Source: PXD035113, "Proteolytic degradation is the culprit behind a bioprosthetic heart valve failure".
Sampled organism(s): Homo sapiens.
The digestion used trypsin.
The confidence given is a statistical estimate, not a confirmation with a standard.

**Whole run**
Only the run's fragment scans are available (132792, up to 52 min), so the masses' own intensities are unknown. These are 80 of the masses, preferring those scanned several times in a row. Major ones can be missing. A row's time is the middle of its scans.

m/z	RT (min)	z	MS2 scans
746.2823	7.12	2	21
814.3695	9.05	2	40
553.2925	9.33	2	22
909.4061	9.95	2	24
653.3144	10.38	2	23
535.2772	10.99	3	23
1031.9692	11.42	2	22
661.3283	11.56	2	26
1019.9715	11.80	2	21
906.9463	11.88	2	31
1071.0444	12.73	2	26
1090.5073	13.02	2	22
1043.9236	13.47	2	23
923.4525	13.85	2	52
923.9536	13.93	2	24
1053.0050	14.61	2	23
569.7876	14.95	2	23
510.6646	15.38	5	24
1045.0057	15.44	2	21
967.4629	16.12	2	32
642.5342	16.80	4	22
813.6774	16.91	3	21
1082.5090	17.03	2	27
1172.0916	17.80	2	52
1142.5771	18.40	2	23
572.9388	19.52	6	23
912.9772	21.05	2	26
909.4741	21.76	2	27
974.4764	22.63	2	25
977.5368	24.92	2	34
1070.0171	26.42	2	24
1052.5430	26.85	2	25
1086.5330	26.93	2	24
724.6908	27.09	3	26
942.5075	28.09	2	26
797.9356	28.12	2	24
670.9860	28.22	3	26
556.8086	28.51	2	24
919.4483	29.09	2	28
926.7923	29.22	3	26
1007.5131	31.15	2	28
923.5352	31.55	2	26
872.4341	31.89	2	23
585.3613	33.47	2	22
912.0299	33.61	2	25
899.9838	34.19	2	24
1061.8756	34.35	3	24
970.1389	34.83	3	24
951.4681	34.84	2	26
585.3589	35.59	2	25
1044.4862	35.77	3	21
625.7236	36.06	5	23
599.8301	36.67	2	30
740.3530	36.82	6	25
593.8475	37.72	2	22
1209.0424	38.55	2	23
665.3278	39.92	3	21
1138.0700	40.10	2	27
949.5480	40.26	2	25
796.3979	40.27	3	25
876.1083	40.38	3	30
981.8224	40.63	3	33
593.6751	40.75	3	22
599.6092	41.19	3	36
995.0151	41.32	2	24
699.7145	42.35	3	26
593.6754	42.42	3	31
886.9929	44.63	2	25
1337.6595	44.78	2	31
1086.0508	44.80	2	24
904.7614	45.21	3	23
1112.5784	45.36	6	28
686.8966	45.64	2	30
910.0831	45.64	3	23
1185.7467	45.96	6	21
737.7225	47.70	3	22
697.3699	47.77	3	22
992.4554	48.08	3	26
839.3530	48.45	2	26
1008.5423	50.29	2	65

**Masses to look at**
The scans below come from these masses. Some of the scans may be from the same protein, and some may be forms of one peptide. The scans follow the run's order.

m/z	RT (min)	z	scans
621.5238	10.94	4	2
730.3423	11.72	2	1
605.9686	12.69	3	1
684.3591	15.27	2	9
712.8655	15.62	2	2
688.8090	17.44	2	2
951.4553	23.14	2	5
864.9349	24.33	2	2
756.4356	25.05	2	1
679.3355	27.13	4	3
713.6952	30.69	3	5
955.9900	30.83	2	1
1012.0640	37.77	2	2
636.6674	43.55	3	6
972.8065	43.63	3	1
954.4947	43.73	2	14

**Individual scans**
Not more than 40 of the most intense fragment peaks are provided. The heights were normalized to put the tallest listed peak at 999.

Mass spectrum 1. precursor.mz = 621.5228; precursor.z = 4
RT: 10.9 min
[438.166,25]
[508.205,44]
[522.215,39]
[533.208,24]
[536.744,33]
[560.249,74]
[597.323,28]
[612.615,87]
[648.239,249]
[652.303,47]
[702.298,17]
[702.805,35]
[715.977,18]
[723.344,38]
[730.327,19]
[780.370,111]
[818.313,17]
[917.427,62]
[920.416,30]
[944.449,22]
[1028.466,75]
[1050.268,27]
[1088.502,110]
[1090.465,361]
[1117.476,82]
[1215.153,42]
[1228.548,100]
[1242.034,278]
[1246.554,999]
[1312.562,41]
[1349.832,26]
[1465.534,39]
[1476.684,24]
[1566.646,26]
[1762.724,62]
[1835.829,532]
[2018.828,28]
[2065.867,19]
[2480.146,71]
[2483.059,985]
Top hit: RC[+57.0215]TDDVRPQDC[+57.0215]YHGAGEQYR
Match probability: 0.90
Close rivals: none in contention
Protein: Hepatocyte growth factor-like protein (MST1, P26927) (or a close relative)
What each peak is:
[438.166,25] (n/a)
[508.205,44] (n/a)
[522.215,39] (n/a)
[533.208,24] (b4)
[536.744,33] (n/a)
[560.249,74] (n/a)
[597.323,28] (n/a)
[612.615,87] (y15^3)
[648.239,249] (b5)
[652.303,47] (y5)
[702.298,17] (b11^2)
[702.805,35] (n/a)
[715.977,18] (b18^3)
[723.344,38] (y6)
[730.327,19] (n/a)
[780.370,111] (y7)
[818.313,17] (n/a)
[917.427,62] (y8)
[920.416,30] (n/a)
[944.449,22] (n/a)
[1028.466,75] (n/a)
[1050.268,27] (n/a)
[1088.502,110] (n/a)
[1090.465,361] (n/a)
[1117.476,82] (n/a)
[1215.153,42] (n/a)
[1228.548,100] (n/a)
[1242.034,278] (precursor^2)
[1246.554,999] (n/a)
[1312.562,41] (n/a)
[1349.832,26] (n/a)
[1465.534,39] (n/a)
[1476.684,24] (n/a)
[1566.646,26] (b12)
[1762.724,62] (n/a)
[1835.829,532] (y15)
[2018.828,28] (n/a)
[2065.867,19] (y17)
[2480.146,71] (n/a)
[2483.059,985] (precursor)

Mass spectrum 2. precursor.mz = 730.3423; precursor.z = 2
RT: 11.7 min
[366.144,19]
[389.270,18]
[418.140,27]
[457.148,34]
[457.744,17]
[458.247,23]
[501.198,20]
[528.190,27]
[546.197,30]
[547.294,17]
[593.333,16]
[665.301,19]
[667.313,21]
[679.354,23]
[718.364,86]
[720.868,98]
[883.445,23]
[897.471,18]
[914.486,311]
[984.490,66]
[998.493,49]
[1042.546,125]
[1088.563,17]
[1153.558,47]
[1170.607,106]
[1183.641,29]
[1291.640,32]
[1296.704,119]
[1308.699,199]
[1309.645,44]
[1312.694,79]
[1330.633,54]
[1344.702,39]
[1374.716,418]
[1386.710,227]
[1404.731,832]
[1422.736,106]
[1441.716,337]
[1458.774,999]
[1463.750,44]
Top hit: EC[+57.0215]QGAPVTASHFR
Match probability: 0.90
Close rivals: none in contention
Protein: Cartilage intermediate layer protein 2 (CILP2, Q8IUL8)
What each peak is:
[366.144,19] (n/a)
[389.270,18] (n/a)
[418.140,27] (b3)
[457.148,34] (b4-H2O)
[457.744,17] (y8^2)
[458.247,23] (n/a)
[501.198,20] (n/a)
[528.190,27] (b5-H2O)
[546.197,30] (b5)
[547.294,17] (n/a)
[593.333,16] (n/a)
[665.301,19] (n/a)
[667.313,21] (n/a)
[679.354,23] (n/a)
[718.364,86] (y6)
[720.868,98] (n/a)
[883.445,23] (n/a)
[897.471,18] (n/a)
[914.486,311] (y8)
[984.490,66] (n/a)
[998.493,49] (n/a)
[1042.546,125] (y10)
[1088.563,17] (n/a)
[1153.558,47] (n/a)
[1170.607,106] (y11)
[1183.641,29] (n/a)
[1291.640,32] (n/a)
[1296.704,119] (n/a)
[1308.699,199] (n/a)
[1309.645,44] (n/a)
[1312.694,79] (n/a)
[1330.633,54] (y12)
[1344.702,39] (n/a)
[1374.716,418] (n/a)
[1386.710,227] (n/a)
[1404.731,832] (n/a)
[1422.736,106] (n/a)
[1441.716,337] (n/a)
[1458.774,999] (n/a)
[1463.750,44] (n/a)

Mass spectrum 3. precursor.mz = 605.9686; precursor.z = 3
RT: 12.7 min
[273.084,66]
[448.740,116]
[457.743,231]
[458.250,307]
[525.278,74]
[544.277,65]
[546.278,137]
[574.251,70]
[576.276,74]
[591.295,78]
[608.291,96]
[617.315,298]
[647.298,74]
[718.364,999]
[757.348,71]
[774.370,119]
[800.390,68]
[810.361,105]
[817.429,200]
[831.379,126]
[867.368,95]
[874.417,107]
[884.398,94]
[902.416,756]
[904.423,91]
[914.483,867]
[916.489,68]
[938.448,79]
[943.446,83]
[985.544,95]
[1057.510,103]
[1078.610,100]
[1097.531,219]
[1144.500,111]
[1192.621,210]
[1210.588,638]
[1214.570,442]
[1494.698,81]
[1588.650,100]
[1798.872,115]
Against scan 2, the neutral mass is about 356.21 Da heavier. Shared peaks include that scan's y6, y8 and y8^2. Shifted by that mass: scan 2's b5 to 902.416 (b8 here).
Top hit: SLREC[+57.0215]QGAPVTASHFR
Match probability: 0.99
Close rivals: none in contention
Protein: Cartilage intermediate layer protein 2 (CILP2, Q8IUL8)
What each peak is:
[273.084,66] (n/a)
[448.740,116] (y8-H2O^2)
[457.743,231] (y8^2)
[458.250,307] (n/a)
[525.278,74] (n/a)
[544.277,65] (n/a)
[546.278,137] (y4)
[574.251,70] (n/a)
[576.276,74] (n/a)
[591.295,78] (b11-H2O^2)
[608.291,96] (n/a)
[617.315,298] (y5)
[647.298,74] (n/a)
[718.364,999] (y6)
[757.348,71] (n/a)
[774.370,119] (n/a)
[800.390,68] (n/a)
[810.361,105] (n/a)
[817.429,200] (y7)
[831.379,126] (b7)
[867.368,95] (n/a)
[874.417,107] (a8)
[884.398,94] (b8-H2O)
[902.416,756] (b8)
[904.423,91] (n/a)
[914.483,867] (y8)
[916.489,68] (n/a)
[938.448,79] (n/a)
[943.446,83] (n/a)
[985.544,95] (n/a)
[1057.510,103] (n/a)
[1078.610,100] (n/a)
[1097.531,219] (n/a)
[1144.500,111] (n/a)
[1192.621,210] (n/a)
[1210.588,638] (n/a)
[1214.570,442] (n/a)
[1494.698,81] (b14)
[1588.650,100] (n/a)
[1798.872,115] (n/a)

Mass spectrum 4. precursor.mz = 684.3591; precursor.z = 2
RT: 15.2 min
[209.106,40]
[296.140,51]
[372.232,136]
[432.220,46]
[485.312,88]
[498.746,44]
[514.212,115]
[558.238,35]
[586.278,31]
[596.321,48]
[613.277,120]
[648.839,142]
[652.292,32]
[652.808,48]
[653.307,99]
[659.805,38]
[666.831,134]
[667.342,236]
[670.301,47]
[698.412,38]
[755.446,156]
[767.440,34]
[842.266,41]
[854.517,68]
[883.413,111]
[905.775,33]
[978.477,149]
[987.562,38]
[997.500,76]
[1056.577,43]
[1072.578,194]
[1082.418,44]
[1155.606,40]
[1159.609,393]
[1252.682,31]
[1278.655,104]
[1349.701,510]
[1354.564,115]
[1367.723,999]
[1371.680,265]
Top hit: AHSSMVGVNLPQK
Match probability: 0.99
Close rivals: none in contention
Protein: Phosphoglycerate kinase 1 (PGK1, P00558)
What each peak is:
[209.106,40] (b2)
[296.140,51] (b3)
[372.232,136] (n/a)
[432.220,46] (n/a)
[485.312,88] (y4)
[498.746,44] (b10^2)
[514.212,115] (b5)
[558.238,35] (n/a)
[586.278,31] (n/a)
[596.321,48] (n/a)
[613.277,120] (b6)
[648.839,142] (y12^2)
[652.292,32] (b7-H2O)
[652.808,48] (n/a)
[653.307,99] (n/a)
[659.805,38] (n/a)
[666.831,134] (n/a)
[667.342,236] (n/a)
[670.301,47] (b7)
[698.412,38] (y6)
[755.446,156] (y7)
[767.440,34] (n/a)
[842.266,41] (n/a)
[854.517,68] (y8)
[883.413,111] (b9)
[905.775,33] (n/a)
[978.477,149] (b10-H2O)
[987.562,38] (n/a)
[997.500,76] (n/a)
[1056.577,43] (n/a)
[1072.578,194] (y10)
[1082.418,44] (n/a)
[1155.606,40] (n/a)
[1159.609,393] (y11)
[1252.682,31] (n/a)
[1278.655,104] (y12-H2O)
[1349.701,510] (n/a)
[1354.564,115] (n/a)
[1367.723,999] (precursor)
[1371.680,265] (n/a)

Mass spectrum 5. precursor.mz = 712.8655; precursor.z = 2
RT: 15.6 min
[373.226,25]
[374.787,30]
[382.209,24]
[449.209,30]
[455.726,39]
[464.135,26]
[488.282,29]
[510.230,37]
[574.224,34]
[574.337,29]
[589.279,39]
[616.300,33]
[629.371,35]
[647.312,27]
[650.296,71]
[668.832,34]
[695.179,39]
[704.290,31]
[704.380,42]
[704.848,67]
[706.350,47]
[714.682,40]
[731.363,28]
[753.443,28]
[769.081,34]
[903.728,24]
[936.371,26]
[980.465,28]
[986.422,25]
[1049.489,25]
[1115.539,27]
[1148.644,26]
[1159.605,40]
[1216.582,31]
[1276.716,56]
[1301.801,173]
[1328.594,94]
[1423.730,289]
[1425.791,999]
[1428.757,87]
Top hit: [+57.0215]-AHSSMVGVNLPQK
Match probability: 0.30
Close rivals: AH[+57.0215]SSMVGVNLPQK - 0.05
Localization is not certain.
Protein: Phosphoglycerate kinase 1 (PGK1, P00558), if the peptide is right
What each peak is for the first candidate:
[373.226,25] (n/a)
[374.787,30] (n/a)
[382.209,24] (n/a)
[449.209,30] (n/a)
[455.726,39] (n/a)
[464.135,26] (n/a)
[488.282,29] (n/a)
[510.230,37] (n/a)
[574.224,34] (n/a)
[574.337,29] (n/a)
[589.279,39] (n/a)
[616.300,33] (n/a)
[629.371,35] (n/a)
[647.312,27] (n/a)
[650.296,71] (n/a)
[668.832,34] (n/a)
[695.179,39] (n/a)
[704.290,31] (n/a)
[704.380,42] (n/a)
[704.848,67] (n/a)
[706.350,47] (n/a)
[714.682,40] (n/a)
[731.363,28] (n/a)
[753.443,28] (n/a)
[769.081,34] (n/a)
[903.728,24] (n/a)
[936.371,26] (n/a)
[980.465,28] (n/a)
[986.422,25] (n/a)
[1049.489,25] (n/a)
[1115.539,27] (n/a)
[1148.644,26] (n/a)
[1159.605,40] (y11)
[1216.582,31] (n/a)
[1276.716,56] (n/a)
[1301.801,173] (n/a)
[1328.594,94] (n/a)
[1423.730,289] (n/a)
[1425.791,999] (n/a)
[1428.757,87] (n/a)

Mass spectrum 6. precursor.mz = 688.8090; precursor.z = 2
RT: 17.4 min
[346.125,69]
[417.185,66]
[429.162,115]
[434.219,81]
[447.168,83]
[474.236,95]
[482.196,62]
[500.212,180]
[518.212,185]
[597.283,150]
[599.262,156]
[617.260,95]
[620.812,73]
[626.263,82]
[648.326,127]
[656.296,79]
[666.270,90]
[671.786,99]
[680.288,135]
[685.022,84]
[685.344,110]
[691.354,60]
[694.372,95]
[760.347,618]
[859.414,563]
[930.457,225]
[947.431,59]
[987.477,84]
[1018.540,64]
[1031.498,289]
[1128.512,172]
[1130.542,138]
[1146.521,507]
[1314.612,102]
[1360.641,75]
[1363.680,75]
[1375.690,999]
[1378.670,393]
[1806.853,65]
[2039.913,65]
Top hit: AEDMAVYYC[+57.0215]VR
Match probability: 0.90
Close rivals: none in contention
Protein: Probable non-functional immunoglobulin heavy variable 3-16 (IGHV3-16, A0A0C4DH30)
What each peak is:
[346.125,69] (n/a)
[417.185,66] (n/a)
[429.162,115] (n/a)
[434.219,81] (y3)
[447.168,83] (n/a)
[474.236,95] (n/a)
[482.196,62] (n/a)
[500.212,180] (n/a)
[518.212,185] (n/a)
[597.283,150] (y4)
[599.262,156] (n/a)
[617.260,95] (b6)
[620.812,73] (n/a)
[626.263,82] (n/a)
[648.326,127] (n/a)
[656.296,79] (n/a)
[666.270,90] (n/a)
[671.786,99] (n/a)
[680.288,135] (precursor-NH3^2)
[685.022,84] (n/a)
[685.344,110] (n/a)
[691.354,60] (n/a)
[694.372,95] (n/a)
[760.347,618] (y5)
[859.414,563] (y6)
[930.457,225] (y7)
[947.431,59] (n/a)
[987.477,84] (n/a)
[1018.540,64] (n/a)
[1031.498,289] (n/a)
[1128.512,172] (n/a)
[1130.542,138] (n/a)
[1146.521,507] (n/a)
[1314.612,102] (n/a)
[1360.641,75] (n/a)
[1363.680,75] (n/a)
[1375.690,999] (n/a)
[1378.670,393] (n/a)
[1806.853,65] (n/a)
[2039.913,65] (n/a)

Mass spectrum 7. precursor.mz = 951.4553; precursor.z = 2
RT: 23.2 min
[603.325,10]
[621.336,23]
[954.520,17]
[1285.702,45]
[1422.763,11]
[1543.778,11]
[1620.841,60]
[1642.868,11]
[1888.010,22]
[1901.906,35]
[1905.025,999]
Top hit: GTMATTVGGLPC[+57.0215]QAWSHK
Match probability: 0.60
Close rivals: none in contention
Protein: Hepatocyte growth factor-like protein (MST1, P26927), if the peptide is right
What each peak is:
[603.325,10] (n/a)
[621.336,23] (n/a)
[954.520,17] (n/a)
[1285.702,45] (n/a)
[1422.763,11] (n/a)
[1543.778,11] (n/a)
[1620.841,60] (n/a)
[1642.868,11] (n/a)
[1888.010,22] (n/a)
[1901.906,35] (precursor)
[1905.025,999] (n/a)

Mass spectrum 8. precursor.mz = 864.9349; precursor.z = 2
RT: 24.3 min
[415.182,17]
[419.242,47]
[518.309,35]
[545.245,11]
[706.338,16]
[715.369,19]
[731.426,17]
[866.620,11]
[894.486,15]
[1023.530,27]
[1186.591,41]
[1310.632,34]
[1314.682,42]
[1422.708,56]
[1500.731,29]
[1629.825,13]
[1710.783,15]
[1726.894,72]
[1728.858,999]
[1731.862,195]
Top hit: VEADKYEYNVVPFR
Match probability: 0.99
Close rivals: none in contention
Protein: Cartilage intermediate layer protein 2 (CILP2, Q8IUL8)
What each peak is:
[415.182,17] (b4)
[419.242,47] (y3)
[518.309,35] (y4)
[545.245,11] (n/a)
[706.338,16] (b6)
[715.369,19] (y11^2)
[731.426,17] (y6)
[866.620,11] (n/a)
[894.486,15] (y7)
[1023.530,27] (y8)
[1186.591,41] (y9)
[1310.632,34] (b11)
[1314.682,42] (y10)
[1422.708,56] (n/a)
[1500.731,29] (y12)
[1629.825,13] (n/a)
[1710.783,15] (n/a)
[1726.894,72] (n/a)
[1728.858,999] (precursor)
[1731.862,195] (n/a)

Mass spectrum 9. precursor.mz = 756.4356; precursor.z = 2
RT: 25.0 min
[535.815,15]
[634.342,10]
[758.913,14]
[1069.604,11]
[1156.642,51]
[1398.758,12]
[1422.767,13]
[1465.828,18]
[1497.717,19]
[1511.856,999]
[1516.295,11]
Top hit: LLESPATALGDIRR
Match probability: 0.60
Close rivals: none in contention
Protein: Cartilage intermediate layer protein 2 (CILP2, Q8IUL8), if the peptide is right
What each peak is:
[535.815,15] (n/a)
[634.342,10] (y12-H2O^2)
[758.913,14] (n/a)
[1069.604,11] (y10)
[1156.642,51] (y11)
[1398.758,12] (y13)
[1422.767,13] (n/a)
[1465.828,18] (n/a)
[1497.717,19] (n/a)
[1511.856,999] (precursor)
[1516.295,11] (n/a)

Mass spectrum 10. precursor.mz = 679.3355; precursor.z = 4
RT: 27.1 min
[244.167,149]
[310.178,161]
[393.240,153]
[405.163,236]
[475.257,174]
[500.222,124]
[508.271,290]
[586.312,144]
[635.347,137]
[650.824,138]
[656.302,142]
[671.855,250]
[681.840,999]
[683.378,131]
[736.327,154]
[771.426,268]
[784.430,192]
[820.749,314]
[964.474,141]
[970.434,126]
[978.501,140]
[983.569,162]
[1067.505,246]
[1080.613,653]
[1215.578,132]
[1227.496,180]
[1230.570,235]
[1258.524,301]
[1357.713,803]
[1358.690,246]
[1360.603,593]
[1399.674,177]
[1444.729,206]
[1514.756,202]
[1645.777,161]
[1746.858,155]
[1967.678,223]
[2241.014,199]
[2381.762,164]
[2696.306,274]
Top hit: C[+57.0215]PFPSRPDN[-17.0265]GFVNYPAKPTLYYK
Match probability: 0.35
Close rivals: none in contention
Protein: Beta-2-glycoprotein 1 (APOH, P02749), if the peptide is right
What each peak is:
[244.167,149] (n/a)
[310.178,161] (y2)
[393.240,153] (n/a)
[405.163,236] (b3)
[475.257,174] (int(PTLY))
[500.222,124] (n/a)
[508.271,290] (n/a)
[586.312,144] (y4)
[635.347,137] (n/a)
[650.824,138] (n/a)
[656.302,142] (n/a)
[671.855,250] (n/a)
[681.840,999] (n/a)
[683.378,131] (n/a)
[736.327,154] (b13^2)
[771.426,268] (n/a)
[784.430,192] (y6)
[820.749,314] (n/a)
[964.474,141] (n/a)
[970.434,126] (n/a)
[978.501,140] (n/a)
[983.569,162] (y8)
[1067.505,246] (n/a)
[1080.613,653] (y9)
[1215.578,132] (n/a)
[1227.496,180] (n/a)
[1230.570,235] (n/a)
[1258.524,301] (b11)
[1357.713,803] (y11)
[1358.690,246] (n/a)
[1360.603,593] (n/a)
[1399.674,177] (n/a)
[1444.729,206] (n/a)
[1514.756,202] (n/a)
[1645.777,161] (n/a)
[1746.858,155] (n/a)
[1967.678,223] (n/a)
[2241.014,199] (n/a)
[2381.762,164] (n/a)
[2696.306,274] (n/a)

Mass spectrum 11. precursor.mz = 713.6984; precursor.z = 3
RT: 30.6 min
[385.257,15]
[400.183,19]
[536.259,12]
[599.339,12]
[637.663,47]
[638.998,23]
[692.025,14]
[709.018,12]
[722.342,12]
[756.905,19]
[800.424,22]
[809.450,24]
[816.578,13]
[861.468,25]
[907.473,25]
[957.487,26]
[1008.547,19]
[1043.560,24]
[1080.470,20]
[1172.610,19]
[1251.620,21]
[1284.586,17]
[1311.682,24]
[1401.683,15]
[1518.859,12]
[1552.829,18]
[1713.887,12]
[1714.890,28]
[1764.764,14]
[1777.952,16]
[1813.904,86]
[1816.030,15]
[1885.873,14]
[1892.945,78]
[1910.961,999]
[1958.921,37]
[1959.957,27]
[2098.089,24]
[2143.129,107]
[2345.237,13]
Top hit: DIPTNSPELEETLTHTITK
Match probability: 0.60
Close rivals: none in contention
Protein: Kininogen-1 (KNG1, P01042), if the peptide is right
What each peak is:
[385.257,15] (n/a)
[400.183,19] (int(PTNS))
[536.259,12] (n/a)
[599.339,12] (n/a)
[637.663,47] (y17^3)
[638.998,23] (n/a)
[692.025,14] (n/a)
[709.018,12] (n/a)
[722.342,12] (n/a)
[756.905,19] (n/a)
[800.424,22] (n/a)
[809.450,24] (n/a)
[816.578,13] (n/a)
[861.468,25] (n/a)
[907.473,25] (y16^2)
[957.487,26] (n/a)
[1008.547,19] (n/a)
[1043.560,24] (y9)
[1080.470,20] (n/a)
[1172.610,19] (y10)
[1251.620,21] (n/a)
[1284.586,17] (n/a)
[1311.682,24] (n/a)
[1401.683,15] (n/a)
[1518.859,12] (n/a)
[1552.829,18] (n/a)
[1713.887,12] (n/a)
[1714.890,28] (n/a)
[1764.764,14] (n/a)
[1777.952,16] (n/a)
[1813.904,86] (y16)
[1816.030,15] (n/a)
[1885.873,14] (n/a)
[1892.945,78] (y17-H2O)
[1910.961,999] (y17)
[1958.921,37] (n/a)
[1959.957,27] (n/a)
[2098.089,24] (n/a)
[2143.129,107] (n/a)
[2345.237,13] (n/a)

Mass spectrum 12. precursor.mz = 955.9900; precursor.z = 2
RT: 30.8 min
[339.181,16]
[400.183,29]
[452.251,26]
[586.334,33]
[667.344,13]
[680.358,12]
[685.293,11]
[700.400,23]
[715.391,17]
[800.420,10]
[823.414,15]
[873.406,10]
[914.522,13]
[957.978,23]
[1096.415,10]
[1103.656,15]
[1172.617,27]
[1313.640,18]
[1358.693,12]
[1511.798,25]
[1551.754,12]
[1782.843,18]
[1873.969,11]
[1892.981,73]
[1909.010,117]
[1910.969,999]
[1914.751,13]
Top hit: PTNSPELEETLTHTITK
Match probability: 0.90
Close rivals: none in contention
Protein: Kininogen-1 (KNG1, P01042)
What each peak is:
[339.181,16] (n/a)
[400.183,29] (b4)
[452.251,26] (n/a)
[586.334,33] (n/a)
[667.344,13] (n/a)
[680.358,12] (n/a)
[685.293,11] (n/a)
[700.400,23] (y6)
[715.391,17] (n/a)
[800.420,10] (n/a)
[823.414,15] (b15-H2O^2)
[873.406,10] (n/a)
[914.522,13] (n/a)
[957.978,23] (n/a)
[1096.415,10] (n/a)
[1103.656,15] (n/a)
[1172.617,27] (y10)
[1313.640,18] (n/a)
[1358.693,12] (n/a)
[1511.798,25] (y13)
[1551.754,12] (n/a)
[1782.843,18] (n/a)
[1873.969,11] (n/a)
[1892.981,73] (n/a)
[1909.010,117] (n/a)
[1910.969,999] (precursor)
[1914.751,13] (n/a)

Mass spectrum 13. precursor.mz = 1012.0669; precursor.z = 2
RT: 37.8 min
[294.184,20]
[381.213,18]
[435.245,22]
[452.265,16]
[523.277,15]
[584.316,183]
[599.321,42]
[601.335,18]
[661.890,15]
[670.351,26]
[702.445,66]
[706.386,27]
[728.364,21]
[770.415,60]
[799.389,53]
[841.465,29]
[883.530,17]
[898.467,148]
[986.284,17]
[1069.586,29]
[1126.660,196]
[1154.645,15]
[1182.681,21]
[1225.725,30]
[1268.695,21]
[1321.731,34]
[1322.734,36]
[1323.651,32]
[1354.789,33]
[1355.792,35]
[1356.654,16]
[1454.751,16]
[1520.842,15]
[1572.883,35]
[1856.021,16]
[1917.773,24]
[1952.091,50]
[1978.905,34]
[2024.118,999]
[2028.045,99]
Top hit: ITVAALDASNLLASVPSPQR
Match probability: 0.90
Close rivals: none in contention
Protein: Chondroitin sulfate proteoglycan 4 (CSPG4, Q6UVK1)
What each peak is:
[294.184,20] (n/a)
[381.213,18] (n/a)
[435.245,22] (n/a)
[452.265,16] (n/a)
[523.277,15] (n/a)
[584.316,183] (y5)
[599.321,42] (n/a)
[601.335,18] (n/a)
[661.890,15] (n/a)
[670.351,26] (n/a)
[702.445,66] (n/a)
[706.386,27] (n/a)
[728.364,21] (n/a)
[770.415,60] (y7)
[799.389,53] (n/a)
[841.465,29] (n/a)
[883.530,17] (n/a)
[898.467,148] (n/a)
[986.284,17] (n/a)
[1069.586,29] (b11)
[1126.660,196] (n/a)
[1154.645,15] (n/a)
[1182.681,21] (b12)
[1225.725,30] (n/a)
[1268.695,21] (y12)
[1321.731,34] (y13-H2O)
[1322.734,36] (b14-H2O)
[1323.651,32] (n/a)
[1354.789,33] (n/a)
[1355.792,35] (n/a)
[1356.654,16] (n/a)
[1454.751,16] (y14)
[1520.842,15] (n/a)
[1572.883,35] (n/a)
[1856.021,16] (n/a)
[1917.773,24] (n/a)
[1952.091,50] (n/a)
[1978.905,34] (n/a)
[2024.118,999] (n/a)
[2028.045,99] (n/a)
Apparently also in the isolation window: APPSVFAEVPQAQPVLVFK, charge 2, m/z 1012.56; its peaks: b6 599.321, b7 670.351, b9 898.467, y10 1126.660, y11 1225.725, y14 1572.883, y17 1856.021

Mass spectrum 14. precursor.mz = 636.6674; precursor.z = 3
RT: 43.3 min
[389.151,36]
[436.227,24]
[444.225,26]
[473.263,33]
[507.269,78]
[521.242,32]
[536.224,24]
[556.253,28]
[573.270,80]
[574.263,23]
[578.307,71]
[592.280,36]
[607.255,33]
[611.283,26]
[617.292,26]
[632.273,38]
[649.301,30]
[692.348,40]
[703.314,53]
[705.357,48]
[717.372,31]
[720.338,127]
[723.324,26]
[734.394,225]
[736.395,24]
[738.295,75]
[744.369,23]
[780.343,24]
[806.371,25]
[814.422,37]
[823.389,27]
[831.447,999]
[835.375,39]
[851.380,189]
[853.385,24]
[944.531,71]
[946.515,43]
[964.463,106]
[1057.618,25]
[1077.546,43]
Top hit: LAMQEFMILPVGAANFR
Match probability: 0.99
Close rivals: none in contention
Protein: Alpha-enolase (ENO1, P06733)
What each peak is:
[389.151,36] (int(MQE))
[436.227,24] (y3)
[444.225,26] (b4)
[473.263,33] (n/a)
[507.269,78] (y4)
[521.242,32] (int(EFMI))
[536.224,24] (n/a)
[556.253,28] (n/a)
[573.270,80] (b5)
[574.263,23] (n/a)
[578.307,71] (y5)
[592.280,36] (n/a)
[607.255,33] (n/a)
[611.283,26] (n/a)
[617.292,26] (n/a)
[632.273,38] (n/a)
[649.301,30] (n/a)
[692.348,40] (a6)
[703.314,53] (b6-NH3)
[705.357,48] (n/a)
[717.372,31] (y7-NH3)
[720.338,127] (b6)
[723.324,26] (n/a)
[734.394,225] (y7)
[736.395,24] (n/a)
[738.295,75] (n/a)
[744.369,23] (n/a)
[780.343,24] (n/a)
[806.371,25] (n/a)
[814.422,37] (y8-NH3)
[823.389,27] (a7)
[831.447,999] (y8)
[835.375,39] (n/a)
[851.380,189] (b7)
[853.385,24] (n/a)
[944.531,71] (y9)
[946.515,43] (n/a)
[964.463,106] (b8)
[1057.618,25] (y10)
[1077.546,43] (b9)

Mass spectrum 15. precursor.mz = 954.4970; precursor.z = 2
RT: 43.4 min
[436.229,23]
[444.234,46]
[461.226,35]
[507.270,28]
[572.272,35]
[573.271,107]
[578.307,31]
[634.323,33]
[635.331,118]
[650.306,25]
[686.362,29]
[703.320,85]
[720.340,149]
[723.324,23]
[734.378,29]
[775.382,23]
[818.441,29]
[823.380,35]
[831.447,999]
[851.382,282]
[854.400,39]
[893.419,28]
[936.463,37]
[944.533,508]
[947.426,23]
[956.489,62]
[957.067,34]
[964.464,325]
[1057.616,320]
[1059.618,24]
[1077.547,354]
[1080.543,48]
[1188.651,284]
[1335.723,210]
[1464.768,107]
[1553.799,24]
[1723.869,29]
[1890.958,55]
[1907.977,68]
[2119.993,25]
The same neutral mass as scan 14, in a different charge state and at about the same time. The peaks in common include that scan's b8, b9, y3, y4, y5, y8, y9 and y10.
Top hit: LAMQEFMILPVGAANFR
Match probability: 0.99
Close rivals: none in contention
Protein: Alpha-enolase (ENO1, P06733)
What each peak is:
[436.229,23] (y3)
[444.234,46] (b4)
[461.226,35] (n/a)
[507.270,28] (y4)
[572.272,35] (n/a)
[573.271,107] (b5)
[578.307,31] (y5)
[634.323,33] (n/a)
[635.331,118] (y6)
[650.306,25] (n/a)
[686.362,29] (n/a)
[703.320,85] (b6-NH3)
[720.340,149] (b6)
[723.324,23] (n/a)
[734.378,29] (n/a)
[775.382,23] (n/a)
[818.441,29] (n/a)
[823.380,35] (a7)
[831.447,999] (y8)
[851.382,282] (b7)
[854.400,39] (n/a)
[893.419,28] (n/a)
[936.463,37] (a8)
[944.533,508] (y9)
[947.426,23] (n/a)
[956.489,62] (n/a)
[957.067,34] (n/a)
[964.464,325] (b8)
[1057.616,320] (y10)
[1059.618,24] (n/a)
[1077.547,354] (b9)
[1080.543,48] (n/a)
[1188.651,284] (y11)
[1335.723,210] (y12)
[1464.768,107] (y13)
[1553.799,24] (n/a)
[1723.869,29] (y15)
[1890.958,55] (n/a)
[1907.977,68] (n/a)
[2119.993,25] (n/a)

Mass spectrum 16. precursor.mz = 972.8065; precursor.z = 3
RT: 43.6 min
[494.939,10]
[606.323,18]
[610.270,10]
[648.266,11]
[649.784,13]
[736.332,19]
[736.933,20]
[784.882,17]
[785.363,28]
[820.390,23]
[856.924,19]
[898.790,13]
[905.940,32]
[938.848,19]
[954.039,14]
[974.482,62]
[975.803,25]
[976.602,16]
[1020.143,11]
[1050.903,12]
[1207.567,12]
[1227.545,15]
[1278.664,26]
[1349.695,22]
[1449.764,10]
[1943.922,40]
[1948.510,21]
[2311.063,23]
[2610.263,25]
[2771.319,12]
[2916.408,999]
Top hit: HQNTFLHDSFQNVAAVC[+57.0215]DLLSIVC[+57.0215]K
Match probability: 0.60
Close rivals: none in contention
Protein: Ribonuclease K6 (RNASE6, Q93091), if the peptide is right
What each peak is:
[494.939,10] (n/a)
[606.323,18] (y5)
[610.270,10] (b5-H2O)
[648.266,11] (n/a)
[649.784,13] (n/a)
[736.332,19] (n/a)
[736.933,20] (n/a)
[784.882,17] (n/a)
[785.363,28] (n/a)
[820.390,23] (n/a)
[856.924,19] (n/a)
[898.790,13] (n/a)
[905.940,32] (n/a)
[938.848,19] (n/a)
[954.039,14] (n/a)
[974.482,62] (n/a)
[975.803,25] (n/a)
[976.602,16] (n/a)
[1020.143,11] (n/a)
[1050.903,12] (n/a)
[1207.567,12] (n/a)
[1227.545,15] (b10)
[1278.664,26] (n/a)
[1349.695,22] (n/a)
[1449.764,10] (n/a)
[1943.922,40] (n/a)
[1948.510,21] (n/a)
[2311.063,23] (b20)
[2610.263,25] (b23)
[2771.319,12] (n/a)
[2916.408,999] (precursor)

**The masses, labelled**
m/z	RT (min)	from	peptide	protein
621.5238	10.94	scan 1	RC[+57.0215]TDDVRPQDC[+57.0215]YHGAGEQYR	MST1 (or a close relative)
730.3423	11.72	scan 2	EC[+57.0215]QGAPVTASHFR	CILP2
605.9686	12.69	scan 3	SLREC[+57.0215]QGAPVTASHFR	CILP2
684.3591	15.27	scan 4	AHSSMVGVNLPQK	PGK1
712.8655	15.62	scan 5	[+57.0215]-AHSSMVGVNLPQK (only a guess)	PGK1, if the peptide is right
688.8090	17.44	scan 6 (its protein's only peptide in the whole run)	AEDMAVYYC[+57.0215]VR	IGHV3-16 (rests on one peptide)
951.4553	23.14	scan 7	GTMATTVGGLPC[+57.0215]QAWSHK (uncertain)	MST1, if the peptide is right
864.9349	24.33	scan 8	VEADKYEYNVVPFR	CILP2
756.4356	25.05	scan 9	LLESPATALGDIRR (uncertain)	CILP2, if the peptide is right
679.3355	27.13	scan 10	C[+57.0215]PFPSRPDN[-17.0265]GFVNYPAKPTLYYK (only a guess)	APOH, if the peptide is right
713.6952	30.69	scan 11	DIPTNSPELEETLTHTITK (uncertain)	KNG1, if the peptide is right
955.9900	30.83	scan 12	PTNSPELEETLTHTITK	KNG1
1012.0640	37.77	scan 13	ITVAALDASNLLASVPSPQR	CSPG4
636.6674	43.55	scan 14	LAMQEFMILPVGAANFR	ENO1
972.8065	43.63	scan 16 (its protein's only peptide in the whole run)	HQNTFLHDSFQNVAAVC[+57.0215]DLLSIVC[+57.0215]K (uncertain)	RNASE6, if the peptide is right (rests on one peptide)
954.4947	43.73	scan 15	LAMQEFMILPVGAANFR	ENO1

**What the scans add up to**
- Scans 2, 3 and 8: 3 peptides of Cartilage intermediate layer protein 2 (CILP2, Q8IUL8). These scans cover residues 883-898 and 902-915 of its 1156 residues. Scan 9 may belong here too.